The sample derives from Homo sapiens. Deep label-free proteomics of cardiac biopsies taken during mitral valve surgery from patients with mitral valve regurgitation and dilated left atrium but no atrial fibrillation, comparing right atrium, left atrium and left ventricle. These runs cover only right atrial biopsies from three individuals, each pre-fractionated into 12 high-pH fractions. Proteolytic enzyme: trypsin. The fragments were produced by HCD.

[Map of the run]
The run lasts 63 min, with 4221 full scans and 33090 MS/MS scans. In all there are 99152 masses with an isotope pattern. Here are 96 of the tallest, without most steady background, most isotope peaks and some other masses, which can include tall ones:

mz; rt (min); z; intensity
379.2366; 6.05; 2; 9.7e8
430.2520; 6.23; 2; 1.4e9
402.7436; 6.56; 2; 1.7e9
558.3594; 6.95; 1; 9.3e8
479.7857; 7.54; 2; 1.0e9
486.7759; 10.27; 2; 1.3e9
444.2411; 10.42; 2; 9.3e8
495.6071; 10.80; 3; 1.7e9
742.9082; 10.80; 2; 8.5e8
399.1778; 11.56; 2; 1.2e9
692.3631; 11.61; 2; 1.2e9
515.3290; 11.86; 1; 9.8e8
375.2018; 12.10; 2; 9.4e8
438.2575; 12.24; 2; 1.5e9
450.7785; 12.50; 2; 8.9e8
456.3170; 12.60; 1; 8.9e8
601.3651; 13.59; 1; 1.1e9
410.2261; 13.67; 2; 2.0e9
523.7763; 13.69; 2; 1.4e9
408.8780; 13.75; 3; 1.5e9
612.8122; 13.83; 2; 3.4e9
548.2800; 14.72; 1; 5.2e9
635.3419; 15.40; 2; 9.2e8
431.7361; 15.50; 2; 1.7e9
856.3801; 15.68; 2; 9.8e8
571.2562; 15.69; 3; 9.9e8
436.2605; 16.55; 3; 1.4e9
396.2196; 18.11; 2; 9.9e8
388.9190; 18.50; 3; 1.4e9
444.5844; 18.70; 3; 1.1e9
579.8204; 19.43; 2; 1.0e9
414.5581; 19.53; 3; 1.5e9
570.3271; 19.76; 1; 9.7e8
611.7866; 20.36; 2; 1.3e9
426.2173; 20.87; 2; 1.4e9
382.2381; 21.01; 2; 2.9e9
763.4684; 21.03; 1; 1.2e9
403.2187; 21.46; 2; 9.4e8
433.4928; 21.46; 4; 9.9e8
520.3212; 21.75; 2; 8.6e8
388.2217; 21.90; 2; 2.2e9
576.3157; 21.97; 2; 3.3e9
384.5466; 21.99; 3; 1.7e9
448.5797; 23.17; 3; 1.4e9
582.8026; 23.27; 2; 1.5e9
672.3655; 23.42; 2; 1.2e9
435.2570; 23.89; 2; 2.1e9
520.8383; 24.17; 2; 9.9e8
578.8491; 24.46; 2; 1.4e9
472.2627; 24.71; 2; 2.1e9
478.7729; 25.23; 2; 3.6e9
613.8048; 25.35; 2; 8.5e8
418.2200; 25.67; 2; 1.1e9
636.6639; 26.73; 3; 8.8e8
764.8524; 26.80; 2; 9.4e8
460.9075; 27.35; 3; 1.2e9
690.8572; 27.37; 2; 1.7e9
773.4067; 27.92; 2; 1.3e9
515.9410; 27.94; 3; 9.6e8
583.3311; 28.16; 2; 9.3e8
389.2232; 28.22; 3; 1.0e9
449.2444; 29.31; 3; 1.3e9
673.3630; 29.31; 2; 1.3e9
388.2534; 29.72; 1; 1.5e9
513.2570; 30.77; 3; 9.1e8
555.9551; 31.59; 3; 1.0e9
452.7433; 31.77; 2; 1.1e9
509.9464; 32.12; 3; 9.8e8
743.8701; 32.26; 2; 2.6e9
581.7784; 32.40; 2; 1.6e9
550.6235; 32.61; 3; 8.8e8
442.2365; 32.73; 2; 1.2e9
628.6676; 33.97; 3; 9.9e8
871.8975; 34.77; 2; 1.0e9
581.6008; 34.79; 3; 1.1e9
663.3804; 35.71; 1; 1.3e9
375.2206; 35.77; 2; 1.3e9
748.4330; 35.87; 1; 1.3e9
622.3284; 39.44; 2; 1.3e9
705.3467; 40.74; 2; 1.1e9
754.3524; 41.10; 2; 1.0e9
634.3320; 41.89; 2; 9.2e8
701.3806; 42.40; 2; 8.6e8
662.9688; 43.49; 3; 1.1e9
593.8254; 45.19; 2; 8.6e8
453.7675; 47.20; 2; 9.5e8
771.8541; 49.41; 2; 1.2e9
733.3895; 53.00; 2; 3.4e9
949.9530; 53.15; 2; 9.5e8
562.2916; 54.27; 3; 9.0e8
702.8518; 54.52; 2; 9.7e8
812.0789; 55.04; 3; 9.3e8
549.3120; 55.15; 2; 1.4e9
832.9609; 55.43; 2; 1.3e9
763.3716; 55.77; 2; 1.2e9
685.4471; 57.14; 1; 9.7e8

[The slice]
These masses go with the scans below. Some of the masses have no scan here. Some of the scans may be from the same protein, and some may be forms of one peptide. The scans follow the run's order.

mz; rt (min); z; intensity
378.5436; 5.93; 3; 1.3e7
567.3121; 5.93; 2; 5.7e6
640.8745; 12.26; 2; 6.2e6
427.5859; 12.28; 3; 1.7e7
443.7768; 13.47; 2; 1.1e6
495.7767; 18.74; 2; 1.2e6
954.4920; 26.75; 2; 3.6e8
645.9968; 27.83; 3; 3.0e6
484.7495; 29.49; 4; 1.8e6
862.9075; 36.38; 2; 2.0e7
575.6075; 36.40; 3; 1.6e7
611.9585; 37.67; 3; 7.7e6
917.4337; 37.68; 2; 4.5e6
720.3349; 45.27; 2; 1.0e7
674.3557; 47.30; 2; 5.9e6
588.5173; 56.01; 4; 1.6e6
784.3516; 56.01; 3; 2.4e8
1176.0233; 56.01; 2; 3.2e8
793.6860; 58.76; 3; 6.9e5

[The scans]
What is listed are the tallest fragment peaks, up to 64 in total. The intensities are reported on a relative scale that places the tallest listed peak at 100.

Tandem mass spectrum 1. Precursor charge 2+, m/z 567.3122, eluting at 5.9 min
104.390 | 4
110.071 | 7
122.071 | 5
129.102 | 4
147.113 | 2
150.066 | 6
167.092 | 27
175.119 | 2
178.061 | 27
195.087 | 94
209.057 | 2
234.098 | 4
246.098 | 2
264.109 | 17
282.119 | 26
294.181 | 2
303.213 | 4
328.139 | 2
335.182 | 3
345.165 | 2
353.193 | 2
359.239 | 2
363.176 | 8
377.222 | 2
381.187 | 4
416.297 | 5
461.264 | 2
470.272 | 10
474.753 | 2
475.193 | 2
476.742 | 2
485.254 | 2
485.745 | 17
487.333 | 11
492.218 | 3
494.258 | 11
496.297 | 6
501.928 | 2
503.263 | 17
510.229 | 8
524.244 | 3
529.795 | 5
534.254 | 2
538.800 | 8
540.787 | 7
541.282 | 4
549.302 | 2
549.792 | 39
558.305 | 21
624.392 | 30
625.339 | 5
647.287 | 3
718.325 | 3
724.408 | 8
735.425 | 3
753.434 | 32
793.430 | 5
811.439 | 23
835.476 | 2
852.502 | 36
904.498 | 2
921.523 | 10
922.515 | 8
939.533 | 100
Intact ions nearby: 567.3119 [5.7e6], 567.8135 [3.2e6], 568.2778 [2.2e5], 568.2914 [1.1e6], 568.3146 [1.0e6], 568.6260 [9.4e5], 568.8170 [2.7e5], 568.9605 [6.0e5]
Annotation:
- imm. H, 110.071
- y1-18, 129.102
- y1, 147.113
- a2, 167.092
- b2, 195.087
- b3-18, 264.109
- b3, 282.119
- y2, 303.213
- a4, 353.193
- b4-18, 363.176
- y6^2, 377.222
- b4, 381.187
- y3, 416.297
- y8-18^2, 461.264
- y8^2, 470.272
- b9-18^2, 485.254
- b9-17^2, 485.745
- y4, 487.333
- b5-18, 492.218
- b9^2, 494.258
- b5, 510.229
- y9-18^2, 529.795
- y9^2, 538.800
- parent-18^2, 558.305
- y5, 624.392
- b6, 647.287
- b7, 718.325
- y6-18, 735.425
- y6, 753.434
- y7-17, 835.476
- y7, 852.502
- y8-18, 921.523
- y8-17, 922.515
- y8, 939.533
Top hit: GHSVEHALRK (99%)
From: Heat shock 70 kDa protein 12A (HSPA12A, O43301)

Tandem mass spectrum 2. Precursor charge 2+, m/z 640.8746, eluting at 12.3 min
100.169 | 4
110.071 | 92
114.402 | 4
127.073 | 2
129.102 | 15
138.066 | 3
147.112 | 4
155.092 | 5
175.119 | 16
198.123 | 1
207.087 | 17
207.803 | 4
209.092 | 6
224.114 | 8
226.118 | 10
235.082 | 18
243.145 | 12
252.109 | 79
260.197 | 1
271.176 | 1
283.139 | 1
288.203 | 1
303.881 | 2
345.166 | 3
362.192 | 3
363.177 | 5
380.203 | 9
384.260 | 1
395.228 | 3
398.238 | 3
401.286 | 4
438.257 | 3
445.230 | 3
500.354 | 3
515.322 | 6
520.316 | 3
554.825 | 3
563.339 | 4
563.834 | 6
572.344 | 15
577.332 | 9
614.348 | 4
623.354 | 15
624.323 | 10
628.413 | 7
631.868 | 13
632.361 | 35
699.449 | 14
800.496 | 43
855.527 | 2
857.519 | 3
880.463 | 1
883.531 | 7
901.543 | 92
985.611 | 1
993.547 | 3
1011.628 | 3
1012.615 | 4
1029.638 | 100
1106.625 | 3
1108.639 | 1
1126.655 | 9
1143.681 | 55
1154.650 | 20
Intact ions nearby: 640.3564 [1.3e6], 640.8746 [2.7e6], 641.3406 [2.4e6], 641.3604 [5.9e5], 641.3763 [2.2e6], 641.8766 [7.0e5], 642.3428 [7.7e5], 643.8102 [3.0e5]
Annotation:
- imm. H, 110.071
- y1, 175.119
- a2, 224.114
- b2-17, 235.082
- int(NK), 243.145
- b2, 252.109
- y2-17, 271.176
- b5-17^2, 283.139
- y2, 288.203
- b3-18, 362.192
- b3-17, 363.177
- b3, 380.203
- y3-17, 384.260
- y3, 401.286
- y4, 500.354
- y9^2, 515.322
- y10-18^2, 563.339
- y10-17^2, 563.834
- y10^2, 572.344
- y5, 628.413
- parent-18^2, 631.868
- parent-17^2, 632.361
- y6, 699.449
- y7, 800.496
- b8, 880.463
- y8-18, 883.531
- y8, 901.543
- b9, 993.547
- y9-18, 1011.628
- y9-17, 1012.615
- y9, 1029.638
- b10, 1106.625
- y10-17, 1126.655
- y10, 1143.681
Top hit: HNKTTAQVLIR (99%)
From: Aldo-keto reductase family 1 member B1 (AKR1B1, P15121)

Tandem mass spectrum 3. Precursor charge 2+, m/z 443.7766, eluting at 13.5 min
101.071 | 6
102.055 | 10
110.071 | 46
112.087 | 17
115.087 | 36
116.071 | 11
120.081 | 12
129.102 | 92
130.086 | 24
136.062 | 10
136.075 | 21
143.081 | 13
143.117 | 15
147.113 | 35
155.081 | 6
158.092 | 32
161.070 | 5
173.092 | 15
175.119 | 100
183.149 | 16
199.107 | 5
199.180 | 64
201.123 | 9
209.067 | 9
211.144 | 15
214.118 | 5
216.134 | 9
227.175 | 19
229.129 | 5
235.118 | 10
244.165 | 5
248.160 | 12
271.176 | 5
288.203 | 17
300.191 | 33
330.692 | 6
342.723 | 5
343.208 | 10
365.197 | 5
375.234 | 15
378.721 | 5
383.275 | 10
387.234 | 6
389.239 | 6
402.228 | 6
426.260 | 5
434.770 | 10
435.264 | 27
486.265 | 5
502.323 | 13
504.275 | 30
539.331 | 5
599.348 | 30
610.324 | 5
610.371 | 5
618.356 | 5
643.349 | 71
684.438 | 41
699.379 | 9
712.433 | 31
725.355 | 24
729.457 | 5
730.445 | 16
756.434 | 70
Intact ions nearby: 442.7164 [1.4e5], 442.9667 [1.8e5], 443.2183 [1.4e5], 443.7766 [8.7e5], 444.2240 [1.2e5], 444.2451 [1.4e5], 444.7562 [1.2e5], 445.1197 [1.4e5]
Annotation:
- imm. E, 102.055
- imm. R-17, 112.087
- y1-17, 158.092
- y1, 175.119
- a2, 199.180
- int(SI), 201.123
- b2, 227.175
- y2-17, 271.176
- y2, 288.203
- y5^2, 330.692
- y3, 375.234
- y6-17^2, 378.721
- b3, 383.275
- y6^2, 387.234
- parent-18^2, 434.770
- parent-17^2, 435.264
- y4-18, 486.265
- y4, 504.275
- b5, 599.348
- y5-17, 643.349
- a6, 684.438
- b6, 712.433
- y6-17, 756.434
Top hit: IIRESIR (90%)

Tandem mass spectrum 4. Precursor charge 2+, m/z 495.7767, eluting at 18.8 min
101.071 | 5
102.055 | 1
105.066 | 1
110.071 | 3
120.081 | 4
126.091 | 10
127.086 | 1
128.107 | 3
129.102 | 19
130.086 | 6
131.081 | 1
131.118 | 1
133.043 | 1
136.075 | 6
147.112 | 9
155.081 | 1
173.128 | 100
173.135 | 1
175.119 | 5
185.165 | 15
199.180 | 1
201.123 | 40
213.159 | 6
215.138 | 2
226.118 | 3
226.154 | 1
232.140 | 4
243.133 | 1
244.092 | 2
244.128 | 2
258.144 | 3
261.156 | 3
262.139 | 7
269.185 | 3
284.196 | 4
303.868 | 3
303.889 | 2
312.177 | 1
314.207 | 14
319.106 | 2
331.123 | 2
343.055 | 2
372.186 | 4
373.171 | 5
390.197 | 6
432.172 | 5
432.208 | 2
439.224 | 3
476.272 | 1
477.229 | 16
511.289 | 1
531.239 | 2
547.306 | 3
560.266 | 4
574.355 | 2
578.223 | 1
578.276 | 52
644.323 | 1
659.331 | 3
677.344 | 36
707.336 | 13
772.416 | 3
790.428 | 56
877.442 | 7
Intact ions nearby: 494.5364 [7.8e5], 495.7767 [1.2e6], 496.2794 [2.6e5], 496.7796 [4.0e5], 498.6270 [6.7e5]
Annotation:
- imm. Q, 101.071
- y1-18, 129.102
- y1-17, 130.086
- y1, 147.112
- a2, 173.128
- int(LV-28), 185.165
- b2, 201.123
- int(LV), 213.159
- int(QD), 244.092
- y2-18, 244.128
- y2, 262.139
- b3, 314.207
- int(SQD), 331.123
- y3-18, 372.186
- y3-17, 373.171
- y3, 390.197
- int(TSQD), 432.172
- y4, 477.229
- y5-18, 560.266
- y5, 578.276
- y6-18, 659.331
- y6, 677.344
- y7-18, 772.416
- y7, 790.428
Top hit: SILVTSQDK (99%)
From: Ral guanine nucleotide dissociation stimulator (RALGDS, Q12967) (or a close relative)

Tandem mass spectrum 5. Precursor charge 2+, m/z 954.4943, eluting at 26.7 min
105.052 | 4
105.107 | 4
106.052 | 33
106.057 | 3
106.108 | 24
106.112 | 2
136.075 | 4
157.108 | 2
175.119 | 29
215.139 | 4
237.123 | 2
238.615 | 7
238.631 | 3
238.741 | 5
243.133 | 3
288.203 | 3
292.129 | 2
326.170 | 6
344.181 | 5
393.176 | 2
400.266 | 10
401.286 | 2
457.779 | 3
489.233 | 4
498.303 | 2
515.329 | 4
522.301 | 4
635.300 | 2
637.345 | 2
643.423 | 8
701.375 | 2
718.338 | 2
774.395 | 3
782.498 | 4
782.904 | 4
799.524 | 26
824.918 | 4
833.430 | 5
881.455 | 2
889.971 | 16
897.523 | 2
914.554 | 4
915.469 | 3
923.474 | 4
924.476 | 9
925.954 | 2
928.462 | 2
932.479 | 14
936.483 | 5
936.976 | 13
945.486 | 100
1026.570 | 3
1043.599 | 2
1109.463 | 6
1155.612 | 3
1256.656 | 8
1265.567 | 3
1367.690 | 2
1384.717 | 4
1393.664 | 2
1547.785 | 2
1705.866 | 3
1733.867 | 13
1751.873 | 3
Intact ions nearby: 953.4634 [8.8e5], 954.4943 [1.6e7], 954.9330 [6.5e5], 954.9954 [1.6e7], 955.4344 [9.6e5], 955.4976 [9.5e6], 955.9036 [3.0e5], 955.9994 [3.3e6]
Annotation:
- imm. Y, 136.075
- y1-18, 157.108
- y1, 175.119
- a2, 215.139
- b2, 243.133
- y2, 288.203
- int(YQ), 292.129
- b3-18, 326.170
- b3, 344.181
- int(TYQ), 393.176
- y3, 401.286
- y7^2, 457.779
- b4-18, 489.233
- y4-17, 498.303
- y4, 515.329
- y8^2, 522.301
- b5, 635.300
- y10^2, 637.345
- y5, 643.423
- y11^2, 701.375
- b6-18, 718.338
- y12-17^2, 774.395
- y6-17, 782.498
- y12^2, 782.904
- y6, 799.524
- y13-17^2, 824.918
- y13^2, 833.430
- y14-17^2, 881.455
- y14^2, 889.971
- y7-17, 897.523
- y7, 914.554
- parent-18^2, 945.486
- y8-17, 1026.570
- y8, 1043.599
- b9, 1109.463
- y9-17, 1155.612
- y10-17, 1256.656
- b10, 1265.567
- y11-17, 1384.717
- b11, 1393.664
- y12-17, 1547.785
- a14, 1705.866
- b14, 1733.867
Top hit: ELTYQTEEDRKNILR (50%); ELTYQTEEDRKNLLR (50%)
The I/L forms fit the peaks equally well.
From: Myosin-7 (MYH7, P12883) (or a close relative)

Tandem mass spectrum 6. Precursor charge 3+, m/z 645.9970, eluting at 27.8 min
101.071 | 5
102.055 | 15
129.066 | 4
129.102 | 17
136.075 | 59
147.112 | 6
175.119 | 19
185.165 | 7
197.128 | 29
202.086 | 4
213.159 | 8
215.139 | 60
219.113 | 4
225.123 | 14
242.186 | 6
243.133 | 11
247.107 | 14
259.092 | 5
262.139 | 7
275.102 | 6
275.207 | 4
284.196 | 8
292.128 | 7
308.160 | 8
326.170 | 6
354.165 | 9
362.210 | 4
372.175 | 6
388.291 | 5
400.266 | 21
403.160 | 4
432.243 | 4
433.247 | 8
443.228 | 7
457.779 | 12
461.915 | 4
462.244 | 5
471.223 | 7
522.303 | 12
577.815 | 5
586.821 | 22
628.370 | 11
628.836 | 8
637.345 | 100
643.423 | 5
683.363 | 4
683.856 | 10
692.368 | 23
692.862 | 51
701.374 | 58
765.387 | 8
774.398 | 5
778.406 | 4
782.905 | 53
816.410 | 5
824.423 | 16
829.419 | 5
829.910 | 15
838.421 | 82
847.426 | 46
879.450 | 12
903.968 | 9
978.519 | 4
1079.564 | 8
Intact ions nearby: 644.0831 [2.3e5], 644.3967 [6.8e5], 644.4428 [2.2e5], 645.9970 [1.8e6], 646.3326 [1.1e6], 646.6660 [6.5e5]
Annotation:
- imm. Q, 101.071
- a1, 102.055
- imm. Y, 136.075
- y1, 175.119
- a2, 215.139
- b2-18, 225.123
- b2, 243.133
- int(EE), 259.092
- int(YQ), 292.128
- b3-18, 354.165
- b3, 372.175
- y6^2, 400.266
- y7^2, 457.779
- y8^2, 522.303
- y9-18^2, 577.815
- y9^2, 586.821
- y10-17^2, 628.836
- y10^2, 637.345
- y5, 643.423
- y11-18^2, 692.368
- y11-17^2, 692.862
- y11^2, 701.374
- y12-17^2, 774.398
- y12^2, 782.905
- y13-18^2, 838.421
- y13^2, 847.426
- y14^2, 903.968
Top hit: ELT(+27.99)YQTEEDRKNILR (45%); ELT(+27.99)YQTEEDRKNLLR (45%)
The I/L forms fit the peaks equally well.
From: Myosin-7 (MYH7, P12883) (or a close relative)

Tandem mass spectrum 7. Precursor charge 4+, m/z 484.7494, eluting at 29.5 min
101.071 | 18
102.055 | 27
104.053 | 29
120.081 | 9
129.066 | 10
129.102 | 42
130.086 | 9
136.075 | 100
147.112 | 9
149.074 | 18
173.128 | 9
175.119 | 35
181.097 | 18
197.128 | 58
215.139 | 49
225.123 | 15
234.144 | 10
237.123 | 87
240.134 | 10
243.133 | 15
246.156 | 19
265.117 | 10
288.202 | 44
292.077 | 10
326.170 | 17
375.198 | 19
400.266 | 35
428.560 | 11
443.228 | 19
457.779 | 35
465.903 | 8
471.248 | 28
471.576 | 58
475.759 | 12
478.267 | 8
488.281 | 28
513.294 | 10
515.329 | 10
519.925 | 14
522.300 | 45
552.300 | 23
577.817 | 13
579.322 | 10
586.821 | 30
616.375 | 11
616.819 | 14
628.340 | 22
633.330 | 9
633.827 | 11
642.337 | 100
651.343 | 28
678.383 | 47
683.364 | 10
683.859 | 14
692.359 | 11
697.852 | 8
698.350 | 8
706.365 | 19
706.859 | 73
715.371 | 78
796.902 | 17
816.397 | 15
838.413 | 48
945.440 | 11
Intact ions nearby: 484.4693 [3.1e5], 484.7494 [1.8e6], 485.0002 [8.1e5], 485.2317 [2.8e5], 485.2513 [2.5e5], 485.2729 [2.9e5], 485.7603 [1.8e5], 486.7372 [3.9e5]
Annotation:
- imm. Q, 101.071
- a1, 102.055
- imm. Y, 136.075
- y1, 175.119
- a2, 215.139
- b2-18, 225.123
- int(TY-28), 237.123
- b2, 243.133
- int(TY), 265.117
- y2, 288.202
- b3-18, 326.170
- y6^2, 400.266
- y7^2, 457.779
- y8-18^2, 513.294
- y4, 515.329
- y8^2, 522.300
- y9-18^2, 577.817
- y9^2, 586.821
- y10-18^2, 642.337
- y10^2, 651.343
- y11-18^2, 706.365
- y11-17^2, 706.859
- y11^2, 715.371
- y12^2, 796.902
Top hit: ELTYQT(+27.99)EEDRKNILR (45%); ELTYQT(+27.99)EEDRKNLLR (45%)
The I/L forms fit the peaks equally well.
From: Myosin-7 (MYH7, P12883) (or a close relative)

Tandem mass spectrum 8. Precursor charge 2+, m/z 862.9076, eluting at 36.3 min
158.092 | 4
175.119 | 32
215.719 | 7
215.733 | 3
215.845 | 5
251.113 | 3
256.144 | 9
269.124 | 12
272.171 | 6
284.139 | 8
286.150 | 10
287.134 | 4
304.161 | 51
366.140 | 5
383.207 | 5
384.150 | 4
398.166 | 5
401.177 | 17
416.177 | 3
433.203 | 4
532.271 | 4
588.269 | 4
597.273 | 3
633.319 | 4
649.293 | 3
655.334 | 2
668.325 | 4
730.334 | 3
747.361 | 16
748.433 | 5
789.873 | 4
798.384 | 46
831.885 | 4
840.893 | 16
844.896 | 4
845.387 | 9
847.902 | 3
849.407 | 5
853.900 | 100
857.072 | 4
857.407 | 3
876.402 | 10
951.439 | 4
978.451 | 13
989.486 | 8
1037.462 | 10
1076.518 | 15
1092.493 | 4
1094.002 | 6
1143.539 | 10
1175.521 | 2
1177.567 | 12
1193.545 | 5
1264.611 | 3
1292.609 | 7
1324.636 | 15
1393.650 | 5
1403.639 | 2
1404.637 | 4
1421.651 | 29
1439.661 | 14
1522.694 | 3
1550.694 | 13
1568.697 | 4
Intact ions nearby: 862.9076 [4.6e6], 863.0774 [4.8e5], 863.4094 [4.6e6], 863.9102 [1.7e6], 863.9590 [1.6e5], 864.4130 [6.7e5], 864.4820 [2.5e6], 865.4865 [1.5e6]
Annotation:
- y1-17, 158.092
- y1, 175.119
- b2-17, 269.124
- b2, 286.150
- y2-17, 287.134
- y2, 304.161
- b3-17, 384.150
- b3, 401.177
- y3-17, 416.177
- y3, 433.203
- y4, 532.271
- b10-18^2, 588.269
- b10^2, 597.273
- y5, 633.319
- b5, 649.293
- y6-17, 730.334
- y6, 747.361
- y13-17^2, 789.873
- y13^2, 798.384
- b7, 849.407
- parent-18^2, 853.900
- y7, 876.402
- b8, 978.451
- y8, 989.486
- y9, 1076.518
- b9, 1092.493
- b10-18, 1175.521
- y10, 1177.567
- b10, 1193.545
- a11, 1264.611
- b11, 1292.609
- y11, 1324.636
- a12, 1393.650
- b12-18, 1403.639
- b12-17, 1404.637
- b12, 1421.651
- y12, 1439.661
- a13, 1522.694
- b13, 1550.694
Top hit: ERDFTSLENTVEER (99%)
From: Cytoskeleton-associated protein 4 (CKAP4, Q07065)

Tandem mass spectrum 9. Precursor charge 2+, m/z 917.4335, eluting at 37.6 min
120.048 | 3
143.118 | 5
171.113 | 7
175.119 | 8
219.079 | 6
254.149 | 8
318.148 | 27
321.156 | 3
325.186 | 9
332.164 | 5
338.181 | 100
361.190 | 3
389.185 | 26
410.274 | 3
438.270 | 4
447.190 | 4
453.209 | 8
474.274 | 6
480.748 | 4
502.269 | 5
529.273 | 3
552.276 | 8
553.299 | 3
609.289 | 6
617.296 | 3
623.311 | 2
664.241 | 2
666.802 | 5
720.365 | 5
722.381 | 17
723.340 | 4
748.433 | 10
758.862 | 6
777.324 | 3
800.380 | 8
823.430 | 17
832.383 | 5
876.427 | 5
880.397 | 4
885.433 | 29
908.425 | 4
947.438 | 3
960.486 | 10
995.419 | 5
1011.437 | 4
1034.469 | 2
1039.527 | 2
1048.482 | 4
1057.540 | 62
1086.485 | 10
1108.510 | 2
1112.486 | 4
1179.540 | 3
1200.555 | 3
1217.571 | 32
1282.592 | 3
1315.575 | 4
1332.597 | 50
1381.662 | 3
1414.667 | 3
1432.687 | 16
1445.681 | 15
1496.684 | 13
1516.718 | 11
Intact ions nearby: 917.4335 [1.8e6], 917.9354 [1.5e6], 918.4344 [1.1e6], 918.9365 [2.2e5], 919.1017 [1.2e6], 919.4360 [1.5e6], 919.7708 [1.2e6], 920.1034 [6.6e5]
Annotation:
- a2, 143.118
- b2, 171.113
- y1, 175.119
- int(M(+15.99)A), 219.079
- b3-64, 254.149
- b3, 318.148
- y2-17, 321.156
- b4-64, 325.186
- int(LM(+15.99)A), 332.164
- y2, 338.181
- a4, 361.190
- b4, 389.185
- b5-64, 438.270
- int(M(+15.99)AID), 447.190
- y3, 453.209
- a5, 474.274
- y8^2, 480.748
- b5, 502.269
- y9^2, 529.273
- y4, 552.276
- b6-64, 553.299
- y10^2, 609.289
- b6, 617.296
- y11^2, 666.802
- y6, 722.381
- y12^2, 723.340
- y13^2, 758.862
- b7, 777.324
- y14-64^2, 800.380
- y7, 823.430
- y14^2, 832.383
- parent-64^2, 885.433
- parent-18^2, 908.425
- b9-64, 947.438
- y8, 960.486
- b9, 1011.437
- y9-18, 1039.527
- b10-64, 1048.482
- y9, 1057.540
- b10, 1112.486
- y10-17, 1200.555
- y10, 1217.571
- b12, 1282.592
- y11-17, 1315.575
- y11, 1332.597
- b13, 1381.662
- b14-64, 1432.687
- y12, 1445.681
- b14, 1496.684
- y13, 1516.718
Top hit: GLM(+15.99)AIDC(+57.02)PHTGIVDYR (99%)
From: L-2-hydroxyglutarate dehydrogenase, mitochondrial (L2HGDH, Q9H9P8)

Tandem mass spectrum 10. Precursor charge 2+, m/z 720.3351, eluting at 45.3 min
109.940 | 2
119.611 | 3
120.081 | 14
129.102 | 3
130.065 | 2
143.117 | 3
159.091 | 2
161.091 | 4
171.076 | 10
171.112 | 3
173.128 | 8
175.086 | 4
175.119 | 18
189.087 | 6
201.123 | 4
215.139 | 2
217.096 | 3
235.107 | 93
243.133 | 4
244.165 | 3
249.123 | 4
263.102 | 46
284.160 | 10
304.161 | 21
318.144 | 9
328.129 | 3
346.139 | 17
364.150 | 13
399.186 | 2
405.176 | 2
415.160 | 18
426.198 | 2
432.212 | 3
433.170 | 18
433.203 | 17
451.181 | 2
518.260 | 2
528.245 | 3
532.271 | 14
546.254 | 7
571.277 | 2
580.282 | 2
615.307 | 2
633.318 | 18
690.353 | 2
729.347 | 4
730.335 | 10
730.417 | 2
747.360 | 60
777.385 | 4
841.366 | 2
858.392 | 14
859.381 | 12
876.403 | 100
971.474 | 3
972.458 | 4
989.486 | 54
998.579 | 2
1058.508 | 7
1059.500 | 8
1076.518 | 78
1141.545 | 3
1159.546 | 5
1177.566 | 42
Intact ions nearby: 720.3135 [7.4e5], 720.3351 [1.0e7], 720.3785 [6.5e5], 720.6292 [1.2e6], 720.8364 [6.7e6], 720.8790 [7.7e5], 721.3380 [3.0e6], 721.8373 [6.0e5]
Compared with scan 8, the neutral mass is about 285.14 Da lighter. Shared peaks include that scan's y3, y4, y5, y6, y7, y8, y9 and y10. Shifted by that mass: that scan's b5 to 364.150 (b3 here).
Annotation:
- imm. F, 120.081
- int(TS-28), 161.091
- int(TS-18), 171.076
- int(SL-28), 173.128
- y1, 175.119
- int(TS), 189.087
- int(SL), 201.123
- int(LE-28), 215.139
- a2, 235.107
- int(LE), 243.133
- int(FT), 249.123
- b2, 263.102
- y2, 304.161
- b3-18, 346.139
- b3, 364.150
- b4-18, 433.170
- y3, 433.203
- b4, 451.181
- y4, 532.271
- b5-18, 546.254
- y10-18^2, 580.282
- y5-18, 615.307
- y5, 633.318
- y6-18, 729.347
- y6-17, 730.335
- y6, 747.360
- y7-18, 858.392
- y7-17, 859.381
- y7, 876.403
- y8-18, 971.474
- y8-17, 972.458
- y8, 989.486
- y9-18, 1058.508
- y9-17, 1059.500
- y9, 1076.518
- y10-18, 1159.546
- y10, 1177.566
Top hit: DFTSLENTVEER (99%)
From: Cytoskeleton-associated protein 4 (CKAP4, Q07065)

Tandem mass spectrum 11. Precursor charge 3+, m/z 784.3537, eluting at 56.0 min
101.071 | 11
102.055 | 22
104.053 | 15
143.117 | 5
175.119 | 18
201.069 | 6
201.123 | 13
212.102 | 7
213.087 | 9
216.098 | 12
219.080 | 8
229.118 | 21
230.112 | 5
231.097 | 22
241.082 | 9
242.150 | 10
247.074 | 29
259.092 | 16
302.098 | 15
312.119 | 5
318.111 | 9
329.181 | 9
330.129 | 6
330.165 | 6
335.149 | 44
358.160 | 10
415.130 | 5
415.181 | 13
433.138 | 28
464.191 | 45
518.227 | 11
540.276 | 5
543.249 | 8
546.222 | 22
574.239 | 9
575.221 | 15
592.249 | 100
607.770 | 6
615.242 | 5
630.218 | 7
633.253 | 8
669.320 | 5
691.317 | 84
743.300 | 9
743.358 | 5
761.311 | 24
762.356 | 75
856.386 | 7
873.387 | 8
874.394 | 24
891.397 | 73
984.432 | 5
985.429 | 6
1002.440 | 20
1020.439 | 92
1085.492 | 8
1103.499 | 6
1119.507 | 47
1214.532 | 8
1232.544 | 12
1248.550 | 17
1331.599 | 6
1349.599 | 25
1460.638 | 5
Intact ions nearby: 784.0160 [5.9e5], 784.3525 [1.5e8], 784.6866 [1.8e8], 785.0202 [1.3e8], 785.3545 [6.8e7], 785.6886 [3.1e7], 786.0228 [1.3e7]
Annotation:
- imm. Q, 101.071
- imm. E, 102.055
- imm. M, 104.053
- y1, 175.119
- int(LS), 201.123
- int(QT-18), 212.102
- int(TE-18), 213.087
- int(SQ), 216.098
- a2, 219.080
- int(DL), 229.118
- int(QT), 230.112
- int(TE), 231.097
- int(EE-18), 241.082
- int(QL), 242.150
- b2, 247.074
- int(EE), 259.092
- int(DAD), 302.098
- int(EEA-18), 312.119
- b3, 318.111
- int(LSQ), 329.181
- int(EEA), 330.129
- int(TEV), 330.165
- y2, 335.149
- int(EVE), 358.160
- b4-18, 415.130
- int(DADL), 415.181
- b4, 433.138
- y3, 464.191
- a5, 518.227
- b5, 546.222
- y4-18, 574.239
- y4-17, 575.221
- y4, 592.249
- b6-18, 615.242
- b6, 633.253
- y5, 691.317
- b7-18, 743.300
- b7, 761.311
- y6, 762.356
- b8-18, 856.386
- y7-18, 873.387
- b8, 874.394
- y7, 891.397
- b9-17, 985.429
- y8, 1020.439
- b10-18, 1085.492
- b10, 1103.499
- y9, 1119.507
- b11-18, 1214.532
- b11, 1232.544
- y10, 1248.550
- y11, 1349.599
Top hit: MDADLSQLQTEVEEAVQEC(+57.02)R (99%)
From: Myosin-7 (MYH7, P12883)

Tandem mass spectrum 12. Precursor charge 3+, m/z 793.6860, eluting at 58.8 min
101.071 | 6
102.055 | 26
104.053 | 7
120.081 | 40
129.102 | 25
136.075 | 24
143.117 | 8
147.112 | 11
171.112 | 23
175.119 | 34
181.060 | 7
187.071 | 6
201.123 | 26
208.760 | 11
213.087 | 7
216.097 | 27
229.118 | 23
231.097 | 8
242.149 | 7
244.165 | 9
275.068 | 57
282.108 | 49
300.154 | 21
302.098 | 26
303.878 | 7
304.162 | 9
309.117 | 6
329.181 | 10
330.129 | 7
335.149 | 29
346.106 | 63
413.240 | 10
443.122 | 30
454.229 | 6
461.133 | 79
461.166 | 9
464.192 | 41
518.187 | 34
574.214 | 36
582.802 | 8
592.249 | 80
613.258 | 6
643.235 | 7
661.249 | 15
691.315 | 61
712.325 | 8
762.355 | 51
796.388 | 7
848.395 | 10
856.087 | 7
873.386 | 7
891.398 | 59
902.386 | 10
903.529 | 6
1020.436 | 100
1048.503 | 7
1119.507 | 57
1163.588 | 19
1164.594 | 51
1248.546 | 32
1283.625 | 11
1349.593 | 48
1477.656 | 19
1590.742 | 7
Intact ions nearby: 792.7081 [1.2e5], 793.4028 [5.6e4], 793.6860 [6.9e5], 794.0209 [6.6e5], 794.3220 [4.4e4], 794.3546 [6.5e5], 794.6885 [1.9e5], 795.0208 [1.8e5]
Compared with scan 11, the neutral mass is about 28.00 Da heavier. The peaks in common include scan 11's y4, y5, y6, y7, y8, y9, y10 and y11. Moved by the same mass: that scan's b2 to 275.068, b3 to 346.106, b4 to 461.133, b5 to 574.214, b6 to 661.249.
Annotation:
- imm. Q, 101.071
- imm. E, 102.055
- imm. M, 104.053
- int(AV-28), 143.117
- int(AV), 171.112
- y1, 175.119
- int(DA), 187.071
- int(LS), 201.123
- int(TE-18), 213.087
- int(SQ), 216.097
- int(DL), 229.118
- int(TE), 231.097
- int(QL), 242.149
- b2, 275.068
- int(ADL), 300.154
- int(DAD), 302.098
- int(LSQ), 329.181
- int(EEA), 330.129
- y2, 335.149
- b3, 346.106
- b4-18, 443.122
- b4, 461.133
- y3, 464.192
- b5, 574.214
- y4, 592.249
- b6-18, 643.235
- b6, 661.249
- y5, 691.315
- y6, 762.355
- y7-18, 873.386
- y7, 891.398
- b8, 902.386
- y8, 1020.436
- y9, 1119.507
- y10, 1248.546
- y11, 1349.593
- y12, 1477.656
- y13, 1590.742
Top hit: (+27.99)-MDADLSQLQTEVEEAVQEC(+57.02)R (85%)
From: Myosin-7 (MYH7, P12883)

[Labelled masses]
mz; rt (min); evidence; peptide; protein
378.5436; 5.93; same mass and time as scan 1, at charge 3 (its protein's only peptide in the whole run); GHSVEHALRK; HSPA12A (rests on one peptide)
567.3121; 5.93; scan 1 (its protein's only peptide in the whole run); GHSVEHALRK; HSPA12A (rests on one peptide)
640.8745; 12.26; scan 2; HNKTTAQVLIR; AKR1B1
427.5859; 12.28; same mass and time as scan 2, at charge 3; HNKTTAQVLIR; AKR1B1
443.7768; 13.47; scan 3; IIRESIR; -
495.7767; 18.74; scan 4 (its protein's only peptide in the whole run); SILVTSQDK; RALGDS (or a close relative) (rests on one peptide)
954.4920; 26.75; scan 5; ELTYQTEEDRKNILR (I or L uncertain); MYH7 (or a close relative)
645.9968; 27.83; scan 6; ELT(+27.99)YQTEEDRKNILR (I or L uncertain); MYH7 (or a close relative)
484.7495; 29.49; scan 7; ELTYQT(+27.99)EEDRKNILR (I or L uncertain); MYH7 (or a close relative)
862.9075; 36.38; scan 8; ERDFTSLENTVEER; CKAP4
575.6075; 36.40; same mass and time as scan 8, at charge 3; ERDFTSLENTVEER; CKAP4
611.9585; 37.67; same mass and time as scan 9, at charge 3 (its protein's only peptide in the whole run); GLM(+15.99)AIDC(+57.02)PHTGIVDYR; L2HGDH (rests on one peptide)
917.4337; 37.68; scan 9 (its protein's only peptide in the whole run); GLM(+15.99)AIDC(+57.02)PHTGIVDYR; L2HGDH (rests on one peptide)
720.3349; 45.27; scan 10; DFTSLENTVEER; CKAP4
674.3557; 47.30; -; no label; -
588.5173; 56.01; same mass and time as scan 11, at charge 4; MDADLSQLQTEVEEAVQEC(+57.02)R; MYH7
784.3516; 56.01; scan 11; MDADLSQLQTEVEEAVQEC(+57.02)R; MYH7
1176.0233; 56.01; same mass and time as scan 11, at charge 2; MDADLSQLQTEVEEAVQEC(+57.02)R; MYH7
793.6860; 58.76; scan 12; (+27.99)-MDADLSQLQTEVEEAVQEC(+57.02)R; MYH7

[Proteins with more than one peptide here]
- Scans 5, 6, 7, 11 and 12: 2 peptides of Myosin-7 (MYH7, P12883). These scans cover residues 1730-1749 and 1849-1863 of its 1935 residues. 1 of the peptides could also come from a close relative.
- Scans 8 and 10: 2 peptides of Cytoskeleton-associated protein 4 (CKAP4, Q07065). These scans cover residues 227-240 of its 602 residues.